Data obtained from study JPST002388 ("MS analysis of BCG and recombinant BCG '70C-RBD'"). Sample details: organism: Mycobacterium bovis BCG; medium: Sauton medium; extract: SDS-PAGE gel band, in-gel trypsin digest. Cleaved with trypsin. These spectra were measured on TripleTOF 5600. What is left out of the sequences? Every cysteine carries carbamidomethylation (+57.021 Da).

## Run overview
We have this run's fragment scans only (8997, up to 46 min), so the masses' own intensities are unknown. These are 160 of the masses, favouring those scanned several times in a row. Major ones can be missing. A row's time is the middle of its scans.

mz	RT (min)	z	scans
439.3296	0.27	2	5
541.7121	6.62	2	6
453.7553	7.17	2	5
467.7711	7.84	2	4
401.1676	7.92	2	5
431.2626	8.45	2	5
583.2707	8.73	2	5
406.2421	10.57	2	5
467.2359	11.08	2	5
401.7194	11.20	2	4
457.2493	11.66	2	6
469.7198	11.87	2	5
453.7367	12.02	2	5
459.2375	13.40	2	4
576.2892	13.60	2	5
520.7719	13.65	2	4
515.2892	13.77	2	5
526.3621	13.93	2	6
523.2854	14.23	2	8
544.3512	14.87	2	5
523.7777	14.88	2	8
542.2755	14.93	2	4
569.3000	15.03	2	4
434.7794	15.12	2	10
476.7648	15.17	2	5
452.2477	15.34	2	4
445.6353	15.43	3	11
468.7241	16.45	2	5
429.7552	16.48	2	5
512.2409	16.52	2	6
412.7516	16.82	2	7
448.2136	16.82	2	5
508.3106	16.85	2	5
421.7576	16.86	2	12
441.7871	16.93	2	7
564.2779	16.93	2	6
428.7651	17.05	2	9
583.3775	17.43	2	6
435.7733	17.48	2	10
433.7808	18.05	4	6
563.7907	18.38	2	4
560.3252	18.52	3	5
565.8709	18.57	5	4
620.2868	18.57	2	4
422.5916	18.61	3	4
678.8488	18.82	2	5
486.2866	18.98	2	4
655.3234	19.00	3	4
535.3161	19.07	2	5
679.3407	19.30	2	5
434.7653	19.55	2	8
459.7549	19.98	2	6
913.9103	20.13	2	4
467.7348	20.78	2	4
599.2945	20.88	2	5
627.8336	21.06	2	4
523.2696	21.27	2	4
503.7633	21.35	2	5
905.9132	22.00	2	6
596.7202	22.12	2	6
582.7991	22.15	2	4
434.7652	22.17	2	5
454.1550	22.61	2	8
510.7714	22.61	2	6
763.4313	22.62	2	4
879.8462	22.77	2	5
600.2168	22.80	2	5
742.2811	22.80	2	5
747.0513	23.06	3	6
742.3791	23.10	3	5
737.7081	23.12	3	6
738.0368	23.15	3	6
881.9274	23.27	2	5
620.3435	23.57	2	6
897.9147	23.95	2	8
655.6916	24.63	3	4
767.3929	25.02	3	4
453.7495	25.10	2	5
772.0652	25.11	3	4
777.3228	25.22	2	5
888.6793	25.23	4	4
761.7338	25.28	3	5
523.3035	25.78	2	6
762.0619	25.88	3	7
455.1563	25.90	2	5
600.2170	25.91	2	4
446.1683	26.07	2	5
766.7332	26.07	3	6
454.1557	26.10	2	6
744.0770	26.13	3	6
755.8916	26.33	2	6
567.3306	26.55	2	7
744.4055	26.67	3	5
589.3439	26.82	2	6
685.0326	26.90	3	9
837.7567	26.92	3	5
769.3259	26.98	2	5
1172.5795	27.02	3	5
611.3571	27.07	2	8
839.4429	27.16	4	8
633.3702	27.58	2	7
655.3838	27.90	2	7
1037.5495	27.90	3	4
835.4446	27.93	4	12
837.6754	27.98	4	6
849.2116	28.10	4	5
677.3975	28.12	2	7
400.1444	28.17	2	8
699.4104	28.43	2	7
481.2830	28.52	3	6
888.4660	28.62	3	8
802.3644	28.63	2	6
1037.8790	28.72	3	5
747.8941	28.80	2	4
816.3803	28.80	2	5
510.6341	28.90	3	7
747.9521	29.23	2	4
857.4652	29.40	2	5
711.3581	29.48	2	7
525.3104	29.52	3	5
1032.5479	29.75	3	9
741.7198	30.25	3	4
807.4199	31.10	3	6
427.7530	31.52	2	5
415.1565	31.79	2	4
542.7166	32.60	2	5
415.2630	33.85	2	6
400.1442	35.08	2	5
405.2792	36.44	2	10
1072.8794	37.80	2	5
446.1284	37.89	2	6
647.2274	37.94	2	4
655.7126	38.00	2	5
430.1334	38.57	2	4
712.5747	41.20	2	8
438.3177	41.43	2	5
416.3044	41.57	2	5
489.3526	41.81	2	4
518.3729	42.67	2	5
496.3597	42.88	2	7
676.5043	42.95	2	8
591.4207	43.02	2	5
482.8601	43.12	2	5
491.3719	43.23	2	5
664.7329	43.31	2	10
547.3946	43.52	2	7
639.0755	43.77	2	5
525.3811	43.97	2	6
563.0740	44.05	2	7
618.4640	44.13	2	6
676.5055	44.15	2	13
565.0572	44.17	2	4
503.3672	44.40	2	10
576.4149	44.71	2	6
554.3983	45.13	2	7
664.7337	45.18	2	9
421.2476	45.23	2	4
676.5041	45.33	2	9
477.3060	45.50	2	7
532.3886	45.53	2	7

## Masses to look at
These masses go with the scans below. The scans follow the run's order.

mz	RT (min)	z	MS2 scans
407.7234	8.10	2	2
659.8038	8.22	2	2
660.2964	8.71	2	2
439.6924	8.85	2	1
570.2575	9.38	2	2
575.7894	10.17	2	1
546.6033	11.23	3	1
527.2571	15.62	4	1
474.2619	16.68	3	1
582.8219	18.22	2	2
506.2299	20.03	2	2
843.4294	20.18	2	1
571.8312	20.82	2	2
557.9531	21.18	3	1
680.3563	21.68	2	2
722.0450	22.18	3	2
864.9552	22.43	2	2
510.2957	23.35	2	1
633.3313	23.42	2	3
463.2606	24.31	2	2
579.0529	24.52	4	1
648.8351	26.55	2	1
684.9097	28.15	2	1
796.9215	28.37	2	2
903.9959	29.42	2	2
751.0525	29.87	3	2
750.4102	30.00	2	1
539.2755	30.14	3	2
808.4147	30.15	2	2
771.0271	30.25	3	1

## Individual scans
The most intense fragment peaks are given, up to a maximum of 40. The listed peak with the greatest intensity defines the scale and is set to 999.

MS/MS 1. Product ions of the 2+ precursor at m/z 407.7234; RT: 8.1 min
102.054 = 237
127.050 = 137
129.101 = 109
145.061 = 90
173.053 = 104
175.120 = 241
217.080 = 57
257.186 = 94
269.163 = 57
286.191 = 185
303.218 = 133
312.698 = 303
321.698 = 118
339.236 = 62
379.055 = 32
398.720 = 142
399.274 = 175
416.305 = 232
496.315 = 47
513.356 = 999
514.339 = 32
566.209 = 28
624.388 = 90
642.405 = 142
Matched peaks: 175.120 = y1, 303.218 = y2, 416.305 = y3, 513.356 = y4, 257.186 = y4(2+), 642.405 = y5, 321.698 = y5(2+), 173.053 = b2, 286.191 = y2-NH3, 399.274 = y3-NH3, 496.315 = y4-NH3, 624.388 = y5-H2O, 312.698 = y5-H2O(2+), 145.061 = a2, 398.720 = prec-H2O(2+)
What it could be:
#1 GDEPLKR | 99%

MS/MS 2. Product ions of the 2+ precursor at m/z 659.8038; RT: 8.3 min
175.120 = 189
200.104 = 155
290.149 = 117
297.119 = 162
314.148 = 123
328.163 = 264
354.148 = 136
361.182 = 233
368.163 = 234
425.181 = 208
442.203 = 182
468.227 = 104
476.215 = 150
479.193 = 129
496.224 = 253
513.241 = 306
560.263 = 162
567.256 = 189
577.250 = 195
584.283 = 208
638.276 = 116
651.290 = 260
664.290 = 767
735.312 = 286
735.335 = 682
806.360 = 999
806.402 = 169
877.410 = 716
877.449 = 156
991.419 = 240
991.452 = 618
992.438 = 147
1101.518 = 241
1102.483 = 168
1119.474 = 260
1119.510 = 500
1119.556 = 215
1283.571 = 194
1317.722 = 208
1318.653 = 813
Matched peaks: 175.120 = y1, 290.149 = y2, 361.182 = y3, 476.215 = y4, 577.250 = y5, 664.290 = y6, 735.335 = y7, 368.163 = y7(2+), 806.360 = y8, 877.410 = y9, 991.452 = y10, 496.224 = y10(2+), 1119.510 = y11, 560.263 = y11(2+), 200.104 = b2, 328.163 = b3, 442.203 = b4, 513.241 = b5, 584.283 = b6, 1101.518 = y11-H2O, 1102.483 = y11-NH3, 425.181 = b4-NH3, 567.256 = b6-NH3, 651.290 = prec-NH3(2+), 314.148 = int QNA
What it could be:
#1 AQQNAAASTDADR | 99%

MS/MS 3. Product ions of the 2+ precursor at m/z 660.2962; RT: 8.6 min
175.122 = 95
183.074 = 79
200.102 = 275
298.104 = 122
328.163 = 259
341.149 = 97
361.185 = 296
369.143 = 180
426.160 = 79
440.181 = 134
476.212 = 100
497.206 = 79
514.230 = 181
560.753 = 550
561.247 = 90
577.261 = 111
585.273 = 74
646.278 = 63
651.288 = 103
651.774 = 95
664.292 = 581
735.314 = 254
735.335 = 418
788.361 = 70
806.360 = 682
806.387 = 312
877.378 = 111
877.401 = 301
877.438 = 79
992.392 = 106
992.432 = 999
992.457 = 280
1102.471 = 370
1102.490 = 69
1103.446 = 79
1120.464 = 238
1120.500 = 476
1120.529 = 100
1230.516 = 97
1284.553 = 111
Against scan 2, the neutral mass is about 0.98 Da heavier. Recurring here: scan 2's y1, y3, y4, y5, y6, y7, y8 and y9. Shifted by that mass, divided by the ion's charge: that scan's b5 to 514.230, b6 to 585.273, y10 to 992.432, y11 to 1120.500, y11(2+) to 560.753.
Matched peaks: 175.122 = y1, 361.185 = y3, 476.212 = y4, 577.261 = y5, 664.292 = y6, 735.335 = y7, 806.360 = y8, 877.401 = y9, 992.432 = y10, 1120.500 = y11, 560.753 = y11(2+), 200.102 = b2, 328.163 = b3, 514.230 = b5, 585.273 = b6, 646.278 = y6-H2O, 788.361 = y8-H2O, 1102.471 = y11-H2O, 1103.446 = y11-NH3, 1230.516 = y12-H2O, 183.074 = b2-NH3, 426.160 = b4-NH3, 497.206 = b5-NH3, 651.288 = prec-H2O(2+), 651.774 = prec-NH3(2+)
What it could be:
#1 AQQN(+0.98)AAASTDADR | 99%

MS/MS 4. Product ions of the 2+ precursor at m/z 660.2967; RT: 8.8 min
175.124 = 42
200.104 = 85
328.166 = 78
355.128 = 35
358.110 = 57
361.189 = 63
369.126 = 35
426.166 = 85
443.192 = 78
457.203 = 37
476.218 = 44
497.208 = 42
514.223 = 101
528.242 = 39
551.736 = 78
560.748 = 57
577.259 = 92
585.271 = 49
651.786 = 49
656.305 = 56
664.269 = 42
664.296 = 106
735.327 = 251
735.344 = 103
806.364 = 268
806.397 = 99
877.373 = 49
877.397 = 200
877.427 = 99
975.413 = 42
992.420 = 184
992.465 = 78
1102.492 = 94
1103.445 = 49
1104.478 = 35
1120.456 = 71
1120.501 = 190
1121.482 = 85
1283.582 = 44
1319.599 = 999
Same precursor as scan 3 and at about the same time. Shared peaks include scan 3's y5, y6, y7, y8, y9, y10, y11 and y11(2+).
Matched peaks: 361.189 = y3, 476.218 = y4, 577.259 = y5, 664.296 = y6, 735.327 = y7, 806.364 = y8, 877.397 = y9, 992.420 = y10, 1120.501 = y11, 560.748 = y11(2+), 200.104 = b2, 328.166 = b3, 443.192 = b4, 514.223 = b5, 585.271 = b6, 656.305 = b7, 975.413 = y10-NH3, 1102.492 = y11-H2O, 1103.445 = y11-NH3, 551.736 = y11-H2O(2+), 426.166 = b4-NH3, 497.208 = b5-NH3, 651.786 = prec-NH3(2+), 1319.599 = prec
What it could be:
#1 AQQN(+0.98)AAASTDADR | 99%

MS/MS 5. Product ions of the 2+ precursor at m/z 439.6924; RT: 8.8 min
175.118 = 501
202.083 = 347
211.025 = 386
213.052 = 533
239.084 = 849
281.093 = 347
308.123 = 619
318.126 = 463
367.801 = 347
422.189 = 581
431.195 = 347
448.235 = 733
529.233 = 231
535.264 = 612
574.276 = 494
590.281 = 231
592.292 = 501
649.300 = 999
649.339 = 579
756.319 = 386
Matched peaks: 175.118 = y1, 448.235 = y3, 535.264 = y4, 592.292 = y5, 649.300 = y6, 318.126 = y2-NH3, 574.276 = y5-H2O, 213.052 = b2-NH3, 202.083 = a2
What it could be:
#1 DNGGSICR | 95%

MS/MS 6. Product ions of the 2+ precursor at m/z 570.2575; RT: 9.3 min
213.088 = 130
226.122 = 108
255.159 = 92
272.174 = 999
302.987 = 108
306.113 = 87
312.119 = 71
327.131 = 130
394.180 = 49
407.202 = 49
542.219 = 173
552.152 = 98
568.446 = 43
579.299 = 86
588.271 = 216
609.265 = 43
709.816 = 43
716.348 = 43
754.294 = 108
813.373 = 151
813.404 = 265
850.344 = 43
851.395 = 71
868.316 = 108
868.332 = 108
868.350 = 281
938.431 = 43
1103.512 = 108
Matched peaks: 272.174 = y2, 588.271 = y6, 813.373 = y8, 407.202 = y8(2+), 327.131 = b4, 609.265 = b7, 868.350 = b10, 850.344 = b10-H2O, 213.088 = int PD, 542.219 = int PQGGSD
What it could be:
#1 GGPDPQGGSDPR | 90%

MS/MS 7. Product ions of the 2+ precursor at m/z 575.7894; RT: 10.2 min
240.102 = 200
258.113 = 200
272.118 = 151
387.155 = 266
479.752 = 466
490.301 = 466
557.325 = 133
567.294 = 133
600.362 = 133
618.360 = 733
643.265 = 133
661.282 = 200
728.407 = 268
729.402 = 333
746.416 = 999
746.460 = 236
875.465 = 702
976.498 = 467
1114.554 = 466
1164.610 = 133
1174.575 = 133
Matched peaks: 490.301 = y4, 618.360 = y5, 746.416 = y6, 875.465 = y7, 976.498 = y8, 661.282 = b6, 728.407 = y6-H2O, 729.402 = y6-NH3, 479.752 = y8-H2O(2+), 258.113 = b3-H2O, 387.155 = b4-H2O, 643.265 = b6-H2O
What it could be:
#1 SSTEQQTTIR | 99%

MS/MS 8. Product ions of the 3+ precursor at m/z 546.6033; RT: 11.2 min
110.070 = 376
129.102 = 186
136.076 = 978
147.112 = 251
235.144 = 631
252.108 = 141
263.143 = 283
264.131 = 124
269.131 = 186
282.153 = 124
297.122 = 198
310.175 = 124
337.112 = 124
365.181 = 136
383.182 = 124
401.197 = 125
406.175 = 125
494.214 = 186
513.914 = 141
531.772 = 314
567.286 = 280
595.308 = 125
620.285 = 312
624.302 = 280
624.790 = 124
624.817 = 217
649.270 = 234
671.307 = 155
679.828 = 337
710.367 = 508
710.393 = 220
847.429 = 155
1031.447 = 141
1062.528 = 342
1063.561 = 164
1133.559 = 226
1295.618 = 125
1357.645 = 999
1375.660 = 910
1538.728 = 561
Matched peaks: 147.112 = y1, 310.175 = y2, 710.367 = y6, 847.429 = y7, 1062.528 = y10, 531.772 = y10(2+), 1133.559 = y11, 567.286 = y11(2+), 624.302 = y12(2+), 1375.660 = y13, 1538.728 = y14, 263.143 = b2, 129.102 = y1-H2O, 595.308 = y5-H2O, 1357.645 = y13-H2O, 679.828 = y13-NH3(2+), 235.144 = a2, 406.175 = int YQN, 110.070 = imm H, 136.076 = imm Y
What it could be:
#1 VYQNAGGTHPTTTYK | 99%

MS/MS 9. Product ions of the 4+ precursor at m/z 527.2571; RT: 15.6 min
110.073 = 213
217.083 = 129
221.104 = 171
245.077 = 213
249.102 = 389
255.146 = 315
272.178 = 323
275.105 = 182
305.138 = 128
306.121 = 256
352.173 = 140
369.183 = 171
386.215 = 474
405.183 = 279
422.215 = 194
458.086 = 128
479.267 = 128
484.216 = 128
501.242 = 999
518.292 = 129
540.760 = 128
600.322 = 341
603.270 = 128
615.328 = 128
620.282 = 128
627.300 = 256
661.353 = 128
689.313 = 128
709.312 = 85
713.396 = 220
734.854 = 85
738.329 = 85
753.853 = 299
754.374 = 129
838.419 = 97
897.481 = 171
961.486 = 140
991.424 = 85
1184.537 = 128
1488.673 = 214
Matched peaks: 386.215 = y3, 501.242 = y4, 713.396 = y6, 961.486 = y8, 422.215 = b4, 753.853 = b13(2+), 255.146 = y2-NH3, 484.216 = y4-NH3, 897.481 = y8-CH4SO, 305.138 = b3-H2O, 306.121 = b3-NH3, 620.282 = b6-H2O, 217.083 = int TD, 245.077 = int DE, 110.073 = imm H
What it could be:
#1 QHGVTDEQLHTM(+15.99)LVDNPR | 90%

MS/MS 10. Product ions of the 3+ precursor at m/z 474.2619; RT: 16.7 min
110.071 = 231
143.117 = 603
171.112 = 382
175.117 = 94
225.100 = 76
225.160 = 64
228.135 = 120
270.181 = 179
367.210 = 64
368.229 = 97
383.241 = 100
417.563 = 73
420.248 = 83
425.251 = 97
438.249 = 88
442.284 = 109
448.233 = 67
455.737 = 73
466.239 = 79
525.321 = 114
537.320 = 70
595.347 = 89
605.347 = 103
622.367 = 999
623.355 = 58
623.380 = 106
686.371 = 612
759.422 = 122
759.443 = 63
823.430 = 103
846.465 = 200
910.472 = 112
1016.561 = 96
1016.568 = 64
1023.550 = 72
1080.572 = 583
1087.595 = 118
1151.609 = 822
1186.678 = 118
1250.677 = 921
Matched peaks: 175.117 = y1, 442.284 = y4, 686.371 = y6, 823.430 = y7, 910.472 = y8, 455.737 = y8(2+), 1023.550 = y9, 1080.572 = y10, 1151.609 = y11, 1250.677 = y12, 417.563 = y12(3+), 171.112 = b2, 270.181 = b3, 368.229 = y3-NH3, 425.251 = y4-NH3, 525.321 = y5-CH4SO, 846.465 = y8-CH4SO, 1016.568 = y10-CH4SO, 1186.678 = y12-CH4SO, 143.117 = a2, 225.100 = int SH, 228.135 = int VAG, 110.071 = imm H
What it could be:
#1 AVVAGLSHPM(+15.99)GPLR | 99%

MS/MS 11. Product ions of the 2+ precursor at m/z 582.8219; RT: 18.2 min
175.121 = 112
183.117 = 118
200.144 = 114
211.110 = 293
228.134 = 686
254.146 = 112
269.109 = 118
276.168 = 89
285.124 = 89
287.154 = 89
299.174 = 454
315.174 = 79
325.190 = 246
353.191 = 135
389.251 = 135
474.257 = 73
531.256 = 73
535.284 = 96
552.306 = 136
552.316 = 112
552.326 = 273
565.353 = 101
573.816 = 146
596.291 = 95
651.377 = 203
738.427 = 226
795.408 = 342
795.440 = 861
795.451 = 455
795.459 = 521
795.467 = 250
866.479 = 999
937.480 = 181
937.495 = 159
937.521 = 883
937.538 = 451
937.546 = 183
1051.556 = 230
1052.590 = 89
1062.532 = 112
Matched peaks: 175.121 = y1, 276.168 = y2, 389.251 = y3, 552.316 = y4, 651.377 = y5, 738.427 = y6, 795.440 = y7, 866.479 = y8, 937.521 = y9, 1051.556 = y10, 228.134 = b2, 299.174 = b3, 535.284 = y4-NH3, 211.110 = b2-NH3, 200.144 = a2, 573.816 = prec-H2O(2+)
What it could be:
#1 LNAAGSVYLTR | 99%

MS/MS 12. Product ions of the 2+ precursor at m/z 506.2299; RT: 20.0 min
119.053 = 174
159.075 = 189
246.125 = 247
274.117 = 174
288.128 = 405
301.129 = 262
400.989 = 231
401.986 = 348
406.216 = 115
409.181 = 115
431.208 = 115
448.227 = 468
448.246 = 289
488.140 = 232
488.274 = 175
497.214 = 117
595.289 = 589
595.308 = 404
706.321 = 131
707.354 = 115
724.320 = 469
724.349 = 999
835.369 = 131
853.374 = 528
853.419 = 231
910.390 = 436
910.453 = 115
Matched peaks: 448.227 = y3, 595.308 = y4, 724.349 = y5, 853.374 = y6, 910.390 = y7, 159.075 = b2, 431.208 = y3-NH3, 706.321 = y5-H2O, 835.369 = y6-H2O, 497.214 = prec-H2O(2+), 274.117 = int SW
What it could be:
#1 TGEEFSWR | 99%

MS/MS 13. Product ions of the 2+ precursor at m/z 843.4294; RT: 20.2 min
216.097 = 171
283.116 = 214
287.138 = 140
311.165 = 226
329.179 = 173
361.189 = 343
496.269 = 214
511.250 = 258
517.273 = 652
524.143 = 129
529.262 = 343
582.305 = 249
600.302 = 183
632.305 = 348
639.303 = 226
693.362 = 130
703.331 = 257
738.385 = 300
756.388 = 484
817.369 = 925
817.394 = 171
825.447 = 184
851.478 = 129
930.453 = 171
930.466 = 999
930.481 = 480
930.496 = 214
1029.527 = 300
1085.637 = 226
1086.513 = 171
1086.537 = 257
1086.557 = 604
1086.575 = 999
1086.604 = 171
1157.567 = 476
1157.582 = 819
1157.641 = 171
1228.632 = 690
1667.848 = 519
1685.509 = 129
Matched peaks: 361.189 = y3, 517.273 = y5, 632.305 = y6, 703.331 = y7, 817.369 = y8, 930.466 = y9, 1029.527 = y10, 1086.557 = y11, 1157.582 = y12, 1228.632 = y13, 529.262 = b5, 600.302 = b6, 756.388 = b8, 511.250 = b5-H2O, 639.303 = b7-H2O, 738.385 = b8-H2O, 851.478 = b9-H2O, 216.097 = int SQ, 287.138 = int SQA
What it could be:
#1 ELSQAAGVLNADGVADR | 99%

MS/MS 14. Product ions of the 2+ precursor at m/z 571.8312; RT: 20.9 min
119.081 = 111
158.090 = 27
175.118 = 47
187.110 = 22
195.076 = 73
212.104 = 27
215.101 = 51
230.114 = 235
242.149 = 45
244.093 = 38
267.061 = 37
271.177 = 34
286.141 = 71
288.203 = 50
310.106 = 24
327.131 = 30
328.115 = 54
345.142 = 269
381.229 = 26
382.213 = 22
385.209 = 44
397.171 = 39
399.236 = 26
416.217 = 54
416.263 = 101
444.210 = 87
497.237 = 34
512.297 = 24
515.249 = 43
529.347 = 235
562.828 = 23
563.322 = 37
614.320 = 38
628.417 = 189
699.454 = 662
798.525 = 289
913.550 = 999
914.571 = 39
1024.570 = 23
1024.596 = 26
Matched peaks: 175.118 = y1, 288.203 = y2, 416.263 = y3, 529.347 = y4, 628.417 = y5, 699.454 = y6, 798.525 = y7, 913.550 = y8, 230.114 = b2, 345.142 = b3, 444.210 = b4, 515.249 = b5, 614.320 = b6, 158.090 = y1-NH3, 271.177 = y2-NH3, 399.236 = y3-NH3, 1024.570 = y9-NH3, 512.297 = y9-H2O(2+), 212.104 = b2-H2O, 327.131 = b3-H2O, 328.115 = b3-NH3, 497.237 = b5-H2O, 416.217 = a4, 562.828 = prec-H2O(2+), 563.322 = prec-NH3(2+), 187.110 = int DV-CO, 215.101 = int DV, 242.149 = int LQ, 244.093 = int QD, 286.141 = int DVA, 385.209 = int DVAV
What it could be:
#1 TQDVAVLQLR | 99%

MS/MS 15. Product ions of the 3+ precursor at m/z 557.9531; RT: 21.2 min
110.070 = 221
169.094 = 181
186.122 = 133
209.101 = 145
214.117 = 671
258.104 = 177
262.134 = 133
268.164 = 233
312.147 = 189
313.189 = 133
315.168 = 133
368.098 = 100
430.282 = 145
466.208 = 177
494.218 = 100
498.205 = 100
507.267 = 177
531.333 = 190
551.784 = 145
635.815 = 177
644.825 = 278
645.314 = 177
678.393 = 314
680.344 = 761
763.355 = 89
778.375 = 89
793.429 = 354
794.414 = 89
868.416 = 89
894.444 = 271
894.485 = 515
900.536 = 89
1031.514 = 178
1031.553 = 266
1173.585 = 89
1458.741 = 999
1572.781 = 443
Matched peaks: 430.282 = y4, 531.333 = y5, 678.393 = y6, 793.429 = y7, 894.485 = y8, 1031.514 = y9, 551.784 = y10(2+), 1173.585 = y11, 644.825 = y12(2+), 680.344 = y13(2+), 1458.741 = y14, 1572.781 = y15, 214.117 = b2, 313.189 = b3, 778.375 = b8, 507.267 = y9-H2O(2+), 635.815 = y12-H2O(2+), 186.122 = a2, 110.070 = imm H
What it could be:
#1 VNVADAAHTDFTAIAR | 99%

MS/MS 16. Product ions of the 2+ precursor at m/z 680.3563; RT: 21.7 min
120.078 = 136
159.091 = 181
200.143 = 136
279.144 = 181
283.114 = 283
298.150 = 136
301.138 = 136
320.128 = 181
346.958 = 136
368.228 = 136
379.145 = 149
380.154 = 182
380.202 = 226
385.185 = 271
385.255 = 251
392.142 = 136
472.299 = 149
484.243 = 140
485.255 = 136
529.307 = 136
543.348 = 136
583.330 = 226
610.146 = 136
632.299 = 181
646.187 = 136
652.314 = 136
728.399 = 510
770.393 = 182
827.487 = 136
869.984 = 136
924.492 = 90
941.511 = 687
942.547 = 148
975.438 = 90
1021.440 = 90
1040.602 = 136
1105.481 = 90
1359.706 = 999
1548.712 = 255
Matched peaks: 385.255 = y3, 529.307 = y5, 728.399 = y7, 827.487 = y8, 941.511 = y9, 1040.602 = y10, 320.128 = b3, 632.299 = b6, 975.438 = b10, 368.228 = y3-NH3, 924.492 = y9-NH3, 120.078 = imm F
What it could be:
#1 DGFVNVAQGSPLR | 99%

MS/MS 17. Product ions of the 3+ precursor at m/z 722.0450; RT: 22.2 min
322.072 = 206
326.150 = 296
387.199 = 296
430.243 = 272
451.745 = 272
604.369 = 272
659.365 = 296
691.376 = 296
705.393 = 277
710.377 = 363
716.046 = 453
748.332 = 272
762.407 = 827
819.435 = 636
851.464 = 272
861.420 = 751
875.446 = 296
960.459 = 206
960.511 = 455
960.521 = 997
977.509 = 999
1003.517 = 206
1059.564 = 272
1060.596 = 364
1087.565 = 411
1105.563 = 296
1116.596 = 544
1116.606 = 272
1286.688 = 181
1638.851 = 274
Matched peaks: 705.393 = y7, 762.407 = y8, 819.435 = y9, 977.509 = y11, 1105.563 = y13, 748.332 = b6, 861.420 = b7, 960.511 = b8, 1059.564 = b9, 1116.596 = b10, 451.745 = y10-H2O(2+), 960.459 = y11-NH3, 1087.565 = y13-H2O, 1286.688 = y15-NH3, 716.046 = prec-H2O(3+)
What it could be:
#1 HPTPEWIVVGAGTGGTSATIGR | 90%

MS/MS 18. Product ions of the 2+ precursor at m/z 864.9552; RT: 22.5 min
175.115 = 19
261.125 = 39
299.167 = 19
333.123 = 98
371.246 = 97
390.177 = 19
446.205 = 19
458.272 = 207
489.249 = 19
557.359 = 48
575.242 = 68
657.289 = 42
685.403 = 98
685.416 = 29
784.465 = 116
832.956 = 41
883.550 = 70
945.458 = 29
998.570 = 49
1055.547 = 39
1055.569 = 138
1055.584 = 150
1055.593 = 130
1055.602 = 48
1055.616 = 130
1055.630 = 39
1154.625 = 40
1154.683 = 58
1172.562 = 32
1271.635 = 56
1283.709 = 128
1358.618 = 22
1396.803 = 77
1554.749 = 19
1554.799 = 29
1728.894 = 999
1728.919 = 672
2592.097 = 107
Matched peaks: 371.246 = y3, 458.272 = y4, 685.403 = y6, 784.465 = y7, 883.550 = y8, 998.570 = y9, 1055.584 = y10, 1283.709 = y12, 1396.803 = y13, 333.123 = b3, 446.205 = b4, 575.242 = b5, 1172.562 = b11, 1271.635 = b12, 1554.799 = b15, 657.289 = b6-NH3, 832.956 = prec-CH4SO(2+), 1728.894 = prec
What it could be:
#1 GQM(+15.99)LEVGDVVQVSPVR | 99%

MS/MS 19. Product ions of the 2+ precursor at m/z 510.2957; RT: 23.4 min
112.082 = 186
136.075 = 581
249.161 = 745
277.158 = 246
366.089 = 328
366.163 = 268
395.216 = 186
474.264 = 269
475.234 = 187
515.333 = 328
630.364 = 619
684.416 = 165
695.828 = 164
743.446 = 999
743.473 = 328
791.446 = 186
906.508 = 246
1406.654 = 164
Matched peaks: 515.333 = y4, 630.364 = y5, 743.446 = y6, 906.508 = y7, 277.158 = b2, 249.161 = a2, 136.075 = imm Y
What it could be:
#1 IYLDVLQR | 99%

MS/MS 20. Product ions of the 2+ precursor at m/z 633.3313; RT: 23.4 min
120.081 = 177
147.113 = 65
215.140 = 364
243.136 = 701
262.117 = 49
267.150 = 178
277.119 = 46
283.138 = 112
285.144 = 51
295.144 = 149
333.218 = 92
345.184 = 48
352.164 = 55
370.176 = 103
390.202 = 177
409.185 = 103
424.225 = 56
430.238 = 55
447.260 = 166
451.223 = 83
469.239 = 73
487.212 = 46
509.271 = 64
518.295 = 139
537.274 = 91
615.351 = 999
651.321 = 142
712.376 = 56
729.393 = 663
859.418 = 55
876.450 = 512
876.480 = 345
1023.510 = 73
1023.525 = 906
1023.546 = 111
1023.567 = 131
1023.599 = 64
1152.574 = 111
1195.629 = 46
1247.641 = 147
Matched peaks: 147.113 = y1, 333.218 = y3, 447.260 = y4, 518.295 = y5, 615.351 = y6, 729.393 = y7, 876.450 = y8, 1023.525 = y9, 1152.574 = y10, 243.136 = b2, 390.202 = b3, 537.274 = b4, 651.321 = b5, 430.238 = y4-NH3, 712.376 = y7-NH3, 215.140 = a2, 267.150 = int FF-CO, 277.119 = int EF, 295.144 = int FF, 370.176 = int PANS, 120.081 = imm F
What it could be:
#1 LEFFNPANSVK | 99%

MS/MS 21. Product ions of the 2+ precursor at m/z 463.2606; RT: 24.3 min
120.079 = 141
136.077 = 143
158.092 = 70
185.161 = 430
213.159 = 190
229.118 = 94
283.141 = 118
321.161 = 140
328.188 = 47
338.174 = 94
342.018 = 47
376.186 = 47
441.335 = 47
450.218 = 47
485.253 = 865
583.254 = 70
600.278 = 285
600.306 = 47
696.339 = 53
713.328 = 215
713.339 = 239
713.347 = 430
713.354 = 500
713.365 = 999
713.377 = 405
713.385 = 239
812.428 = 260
Matched peaks: 485.253 = y3, 600.278 = y4, 713.365 = y5, 812.428 = y6, 213.159 = b2, 158.092 = y1-NH3, 321.161 = y2-NH3, 583.254 = y4-NH3, 696.339 = y5-NH3, 229.118 = int LD, 328.188 = int VLD, 376.186 = int LDF, 120.079 = imm F, 136.077 = imm Y
What it could be:
#1 LVLDFYR | 99%

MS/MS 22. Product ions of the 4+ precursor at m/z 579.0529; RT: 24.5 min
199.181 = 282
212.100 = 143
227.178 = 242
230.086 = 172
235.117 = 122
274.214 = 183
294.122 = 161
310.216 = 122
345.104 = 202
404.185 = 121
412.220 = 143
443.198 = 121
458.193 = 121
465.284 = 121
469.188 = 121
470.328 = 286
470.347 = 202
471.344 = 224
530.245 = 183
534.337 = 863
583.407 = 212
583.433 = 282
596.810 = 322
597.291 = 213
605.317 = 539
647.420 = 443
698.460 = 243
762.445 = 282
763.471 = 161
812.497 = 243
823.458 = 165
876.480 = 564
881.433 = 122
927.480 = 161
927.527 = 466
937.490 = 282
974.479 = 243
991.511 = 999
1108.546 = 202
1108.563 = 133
Matched peaks: no ion series assigned
What it could be: not identified

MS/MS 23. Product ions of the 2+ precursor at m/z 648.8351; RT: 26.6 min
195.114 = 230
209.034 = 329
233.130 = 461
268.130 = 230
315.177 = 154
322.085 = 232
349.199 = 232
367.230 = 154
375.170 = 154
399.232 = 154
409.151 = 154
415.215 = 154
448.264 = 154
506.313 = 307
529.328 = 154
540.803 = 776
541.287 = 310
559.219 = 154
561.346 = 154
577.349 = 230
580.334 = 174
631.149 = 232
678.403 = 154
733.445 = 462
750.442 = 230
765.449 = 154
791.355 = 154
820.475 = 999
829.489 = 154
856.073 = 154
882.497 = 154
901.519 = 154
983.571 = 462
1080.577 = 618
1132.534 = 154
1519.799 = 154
Matched peaks: 506.313 = y4, 577.349 = y5, 733.445 = y7, 367.230 = y7(2+), 820.475 = y8, 1080.577 = y10, 540.803 = y10(2+), 791.355 = b8
What it could be:
#1 DTPYSGVAAIFR | 90%

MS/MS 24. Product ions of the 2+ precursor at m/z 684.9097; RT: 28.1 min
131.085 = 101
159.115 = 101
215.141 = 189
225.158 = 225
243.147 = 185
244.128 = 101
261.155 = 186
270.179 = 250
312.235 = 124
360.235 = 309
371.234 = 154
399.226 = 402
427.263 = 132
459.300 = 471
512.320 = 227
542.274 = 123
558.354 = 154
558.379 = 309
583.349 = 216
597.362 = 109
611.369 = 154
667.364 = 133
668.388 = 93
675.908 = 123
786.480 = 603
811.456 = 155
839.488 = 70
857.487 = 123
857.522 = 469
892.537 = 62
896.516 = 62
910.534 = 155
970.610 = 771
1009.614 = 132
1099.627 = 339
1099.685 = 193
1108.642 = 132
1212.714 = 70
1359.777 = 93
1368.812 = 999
Matched peaks: 261.155 = y2, 459.300 = y4, 558.354 = y5, 786.480 = y7, 857.522 = y8, 970.610 = y9, 1099.627 = y10, 1212.714 = y11, 270.179 = b3, 399.226 = b4, 583.349 = b6, 811.456 = b8, 910.534 = b9, 1108.642 = b11, 243.147 = y2-H2O, 244.128 = y2-NH3, 839.488 = y8-H2O, 675.908 = prec-H2O(2+), 1368.812 = prec
What it could be:
#1 GVLELADIVVVNK | 99%

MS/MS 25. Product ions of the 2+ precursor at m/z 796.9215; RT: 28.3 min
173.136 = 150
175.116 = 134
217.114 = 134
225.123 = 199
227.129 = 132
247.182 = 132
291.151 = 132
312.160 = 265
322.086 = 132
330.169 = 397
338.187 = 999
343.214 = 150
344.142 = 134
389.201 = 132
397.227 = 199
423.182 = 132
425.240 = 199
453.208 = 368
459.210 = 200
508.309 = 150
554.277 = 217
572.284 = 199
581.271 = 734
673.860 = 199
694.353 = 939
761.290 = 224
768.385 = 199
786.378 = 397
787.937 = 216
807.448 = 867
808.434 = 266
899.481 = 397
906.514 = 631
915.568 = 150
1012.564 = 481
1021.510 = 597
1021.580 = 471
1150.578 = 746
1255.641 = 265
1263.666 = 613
Matched peaks: 175.116 = y1, 338.187 = y2, 453.208 = y3, 581.271 = y4, 694.353 = y5, 807.448 = y6, 906.514 = y7, 1150.578 = y9, 1263.666 = y10, 330.169 = b3, 572.284 = b5, 786.378 = b7, 899.481 = b8, 1012.564 = b9, 1255.641 = b11, 673.860 = y11-H2O(2+), 312.160 = b3-H2O, 425.240 = b4-H2O, 554.277 = b5-H2O, 768.385 = b7-H2O, 459.210 = int DTLE
What it could be:
#1 LDTLEDVLIQDYR | 90%

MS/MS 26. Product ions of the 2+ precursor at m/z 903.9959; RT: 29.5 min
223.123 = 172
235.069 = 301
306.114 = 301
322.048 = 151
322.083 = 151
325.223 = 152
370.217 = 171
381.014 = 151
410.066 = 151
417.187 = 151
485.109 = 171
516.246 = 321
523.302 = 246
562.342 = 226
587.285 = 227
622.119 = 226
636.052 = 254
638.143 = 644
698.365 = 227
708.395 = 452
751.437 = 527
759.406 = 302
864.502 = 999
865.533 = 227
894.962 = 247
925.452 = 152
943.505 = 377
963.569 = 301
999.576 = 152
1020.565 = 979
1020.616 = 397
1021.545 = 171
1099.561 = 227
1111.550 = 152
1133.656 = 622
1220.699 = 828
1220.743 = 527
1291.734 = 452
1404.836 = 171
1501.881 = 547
Matched peaks: 708.395 = y6, 864.502 = y8, 963.569 = y9, 1020.565 = y10, 1133.656 = y11, 1220.699 = y12, 1291.734 = y13, 1404.836 = y14, 1501.881 = y15, 751.437 = y15(2+), 306.114 = b3, 516.246 = b5, 587.285 = b6, 943.505 = b10, 1099.561 = b12
What it could be:
#1 SM(+15.99)APIASLGVGVFTTALR | 99%

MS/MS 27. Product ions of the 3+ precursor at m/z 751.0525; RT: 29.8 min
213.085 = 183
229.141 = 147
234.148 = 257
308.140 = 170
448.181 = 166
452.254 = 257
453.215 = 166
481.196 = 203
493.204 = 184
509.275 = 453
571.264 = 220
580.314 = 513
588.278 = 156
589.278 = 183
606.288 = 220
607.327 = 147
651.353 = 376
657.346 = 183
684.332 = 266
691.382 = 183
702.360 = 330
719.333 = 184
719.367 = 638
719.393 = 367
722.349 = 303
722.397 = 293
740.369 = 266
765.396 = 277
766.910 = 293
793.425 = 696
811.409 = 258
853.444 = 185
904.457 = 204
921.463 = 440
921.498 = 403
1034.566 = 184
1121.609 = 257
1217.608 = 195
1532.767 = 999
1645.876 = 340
Matched peaks: 234.148 = y2, 452.254 = y4, 509.275 = y5, 580.314 = y6, 651.353 = y7, 722.397 = y8, 793.425 = y9, 921.463 = y10, 1034.566 = y11, 1121.609 = y12, 1532.767 = y16, 1645.876 = y17, 493.204 = b5, 606.288 = b6, 719.367 = b7, 1217.608 = b12, 904.457 = y10-NH3, 588.278 = b6-H2O, 702.360 = b7-NH3, 691.382 = a7
What it could be:
#1 SSGNFLLPDAQSIQAAAAGFASK | 99%

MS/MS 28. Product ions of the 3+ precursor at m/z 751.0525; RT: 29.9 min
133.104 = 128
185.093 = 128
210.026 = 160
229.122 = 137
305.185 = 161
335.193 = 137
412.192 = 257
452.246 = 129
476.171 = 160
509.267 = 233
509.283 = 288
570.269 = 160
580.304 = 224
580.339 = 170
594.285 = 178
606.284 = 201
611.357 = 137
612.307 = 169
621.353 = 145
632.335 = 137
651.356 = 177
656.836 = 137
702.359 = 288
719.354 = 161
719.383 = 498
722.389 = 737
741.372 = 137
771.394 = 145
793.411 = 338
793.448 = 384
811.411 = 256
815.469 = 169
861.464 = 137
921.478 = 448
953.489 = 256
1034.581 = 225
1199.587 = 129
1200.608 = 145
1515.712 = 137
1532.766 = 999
The same precursor as scan 27 and at about the same time. The peaks in common include scan 27's y5, y6, y7, y8, y9, y10, y11 and y16.
Matched peaks: 305.185 = y3, 452.246 = y4, 509.267 = y5, 580.304 = y6, 651.356 = y7, 722.389 = y8, 793.411 = y9, 921.478 = y10, 1034.581 = y11, 1532.766 = y16, 953.489 = y19(2+), 606.284 = b6, 719.383 = b7, 476.171 = b5-NH3, 702.359 = b7-NH3, 1199.587 = b12-H2O
What it could be:
#1 SSGNFLLPDAQSIQAAAAGFASK | 99%

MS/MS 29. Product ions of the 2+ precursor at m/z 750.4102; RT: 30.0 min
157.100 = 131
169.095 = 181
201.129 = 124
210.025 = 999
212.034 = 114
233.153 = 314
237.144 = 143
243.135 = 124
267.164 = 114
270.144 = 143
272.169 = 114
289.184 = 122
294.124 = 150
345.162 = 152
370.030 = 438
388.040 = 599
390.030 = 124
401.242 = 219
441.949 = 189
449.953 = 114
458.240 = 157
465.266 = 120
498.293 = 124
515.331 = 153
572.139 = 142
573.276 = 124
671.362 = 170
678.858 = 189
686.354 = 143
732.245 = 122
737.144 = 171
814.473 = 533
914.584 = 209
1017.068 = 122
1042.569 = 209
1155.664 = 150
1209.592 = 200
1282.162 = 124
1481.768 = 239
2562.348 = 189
Matched peaks: 289.184 = y3, 814.473 = y8, 1042.569 = y10, 1155.664 = y11, 671.362 = y12(2+), 345.162 = b3, 458.240 = b4, 573.276 = b5, 686.354 = b6
What it could be:
#1 SAWLDIPSLVEAAK | 90%

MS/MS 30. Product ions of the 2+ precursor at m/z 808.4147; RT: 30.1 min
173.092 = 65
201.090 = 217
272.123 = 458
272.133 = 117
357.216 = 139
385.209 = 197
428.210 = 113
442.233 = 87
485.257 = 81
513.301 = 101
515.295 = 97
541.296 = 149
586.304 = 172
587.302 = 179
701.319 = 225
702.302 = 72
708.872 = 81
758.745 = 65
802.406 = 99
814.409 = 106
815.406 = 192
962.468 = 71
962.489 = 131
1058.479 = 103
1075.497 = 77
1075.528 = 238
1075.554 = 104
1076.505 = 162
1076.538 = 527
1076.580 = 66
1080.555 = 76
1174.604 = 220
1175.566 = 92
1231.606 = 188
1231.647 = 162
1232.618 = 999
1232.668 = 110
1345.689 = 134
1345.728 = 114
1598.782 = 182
Matched peaks: 485.257 = y3, 586.304 = y4, 701.319 = y5, 814.409 = y6, 1075.528 = y8, 1174.604 = y9, 1231.606 = y10, 201.090 = b2, 272.123 = b3, 385.209 = b4, 442.233 = b5, 541.296 = b6, 802.406 = b8, 1058.479 = y8-NH3, 173.092 = a2, 357.216 = a4, 513.301 = a6
What it could be:
#1 AEAIGVNFIDTYFR | 99%

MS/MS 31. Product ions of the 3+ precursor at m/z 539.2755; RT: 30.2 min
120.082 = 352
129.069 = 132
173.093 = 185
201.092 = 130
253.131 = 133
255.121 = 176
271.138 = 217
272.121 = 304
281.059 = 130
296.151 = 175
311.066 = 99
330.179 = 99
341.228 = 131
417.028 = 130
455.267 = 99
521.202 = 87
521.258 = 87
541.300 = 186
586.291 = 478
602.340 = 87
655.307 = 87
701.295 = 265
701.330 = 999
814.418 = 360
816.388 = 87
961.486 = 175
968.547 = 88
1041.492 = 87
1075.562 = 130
Same neutral mass as scan 30, at another charge and at about the same time. Shared peaks include scan 30's b2, b3, b6, y4, y5 and y6.
Matched peaks: 586.291 = y4, 701.330 = y5, 814.418 = y6, 961.486 = y7, 201.092 = b2, 272.121 = b3, 541.300 = b6, 173.093 = a2, 120.082 = imm F
What it could be:
#1 AEAIGVNFIDTYFR | 90%

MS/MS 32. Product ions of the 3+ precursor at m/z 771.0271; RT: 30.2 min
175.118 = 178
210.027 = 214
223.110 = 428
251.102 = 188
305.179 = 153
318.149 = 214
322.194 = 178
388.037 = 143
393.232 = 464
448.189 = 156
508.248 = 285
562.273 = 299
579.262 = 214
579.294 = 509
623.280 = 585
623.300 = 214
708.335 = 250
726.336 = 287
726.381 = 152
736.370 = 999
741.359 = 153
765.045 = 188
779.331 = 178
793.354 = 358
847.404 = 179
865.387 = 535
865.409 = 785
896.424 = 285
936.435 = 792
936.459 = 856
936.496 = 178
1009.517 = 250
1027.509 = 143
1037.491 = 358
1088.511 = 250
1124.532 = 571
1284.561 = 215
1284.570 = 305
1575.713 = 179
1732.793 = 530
Matched peaks: 175.118 = y1, 322.194 = y2, 393.232 = y3, 508.248 = y4, 623.280 = y5, 736.370 = y6, 865.409 = y7, 936.435 = y8, 1037.491 = y9, 1124.532 = y10, 1284.561 = y11, 793.354 = y14(2+), 1732.793 = y15, 251.102 = b2, 726.336 = b6, 1027.509 = b9, 1575.713 = b14, 847.404 = y7-H2O, 448.189 = b4-H2O, 708.335 = b6-H2O, 896.424 = b8-H2O, 1009.517 = b9-H2O, 223.110 = a2
What it could be:
#1 SYSQIFSTLCSTAEIDDAFR | 99%

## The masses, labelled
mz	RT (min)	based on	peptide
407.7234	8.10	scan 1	GDEPLKR
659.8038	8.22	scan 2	AQQNAAASTDADR
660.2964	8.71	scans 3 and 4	AQQN(+0.98)AAASTDADR
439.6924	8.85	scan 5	DNGGSICR
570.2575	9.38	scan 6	GGPDPQGGSDPR
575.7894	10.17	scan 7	SSTEQQTTIR
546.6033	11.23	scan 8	VYQNAGGTHPTTTYK
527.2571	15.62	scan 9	QHGVTDEQLHTM(+15.99)LVDNPR
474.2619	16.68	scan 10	AVVAGLSHPM(+15.99)GPLR
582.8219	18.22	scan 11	LNAAGSVYLTR
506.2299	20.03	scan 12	TGEEFSWR
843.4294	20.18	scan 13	ELSQAAGVLNADGVADR
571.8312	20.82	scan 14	TQDVAVLQLR
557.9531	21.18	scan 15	VNVADAAHTDFTAIAR
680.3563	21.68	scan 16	DGFVNVAQGSPLR
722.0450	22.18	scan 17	HPTPEWIVVGAGTGGTSATIGR
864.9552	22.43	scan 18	GQM(+15.99)LEVGDVVQVSPVR
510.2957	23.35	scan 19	IYLDVLQR
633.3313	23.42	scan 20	LEFFNPANSVK
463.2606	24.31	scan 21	LVLDFYR
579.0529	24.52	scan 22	unassigned
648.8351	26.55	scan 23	DTPYSGVAAIFR
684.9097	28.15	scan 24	GVLELADIVVVNK
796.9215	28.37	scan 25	LDTLEDVLIQDYR
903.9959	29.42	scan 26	SM(+15.99)APIASLGVGVFTTALR
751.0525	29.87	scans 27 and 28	SSGNFLLPDAQSIQAAAAGFASK
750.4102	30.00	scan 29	SAWLDIPSLVEAAK
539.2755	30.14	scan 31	AEAIGVNFIDTYFR
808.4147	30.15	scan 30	AEAIGVNFIDTYFR
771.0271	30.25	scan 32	SYSQIFSTLCSTAEIDDAFR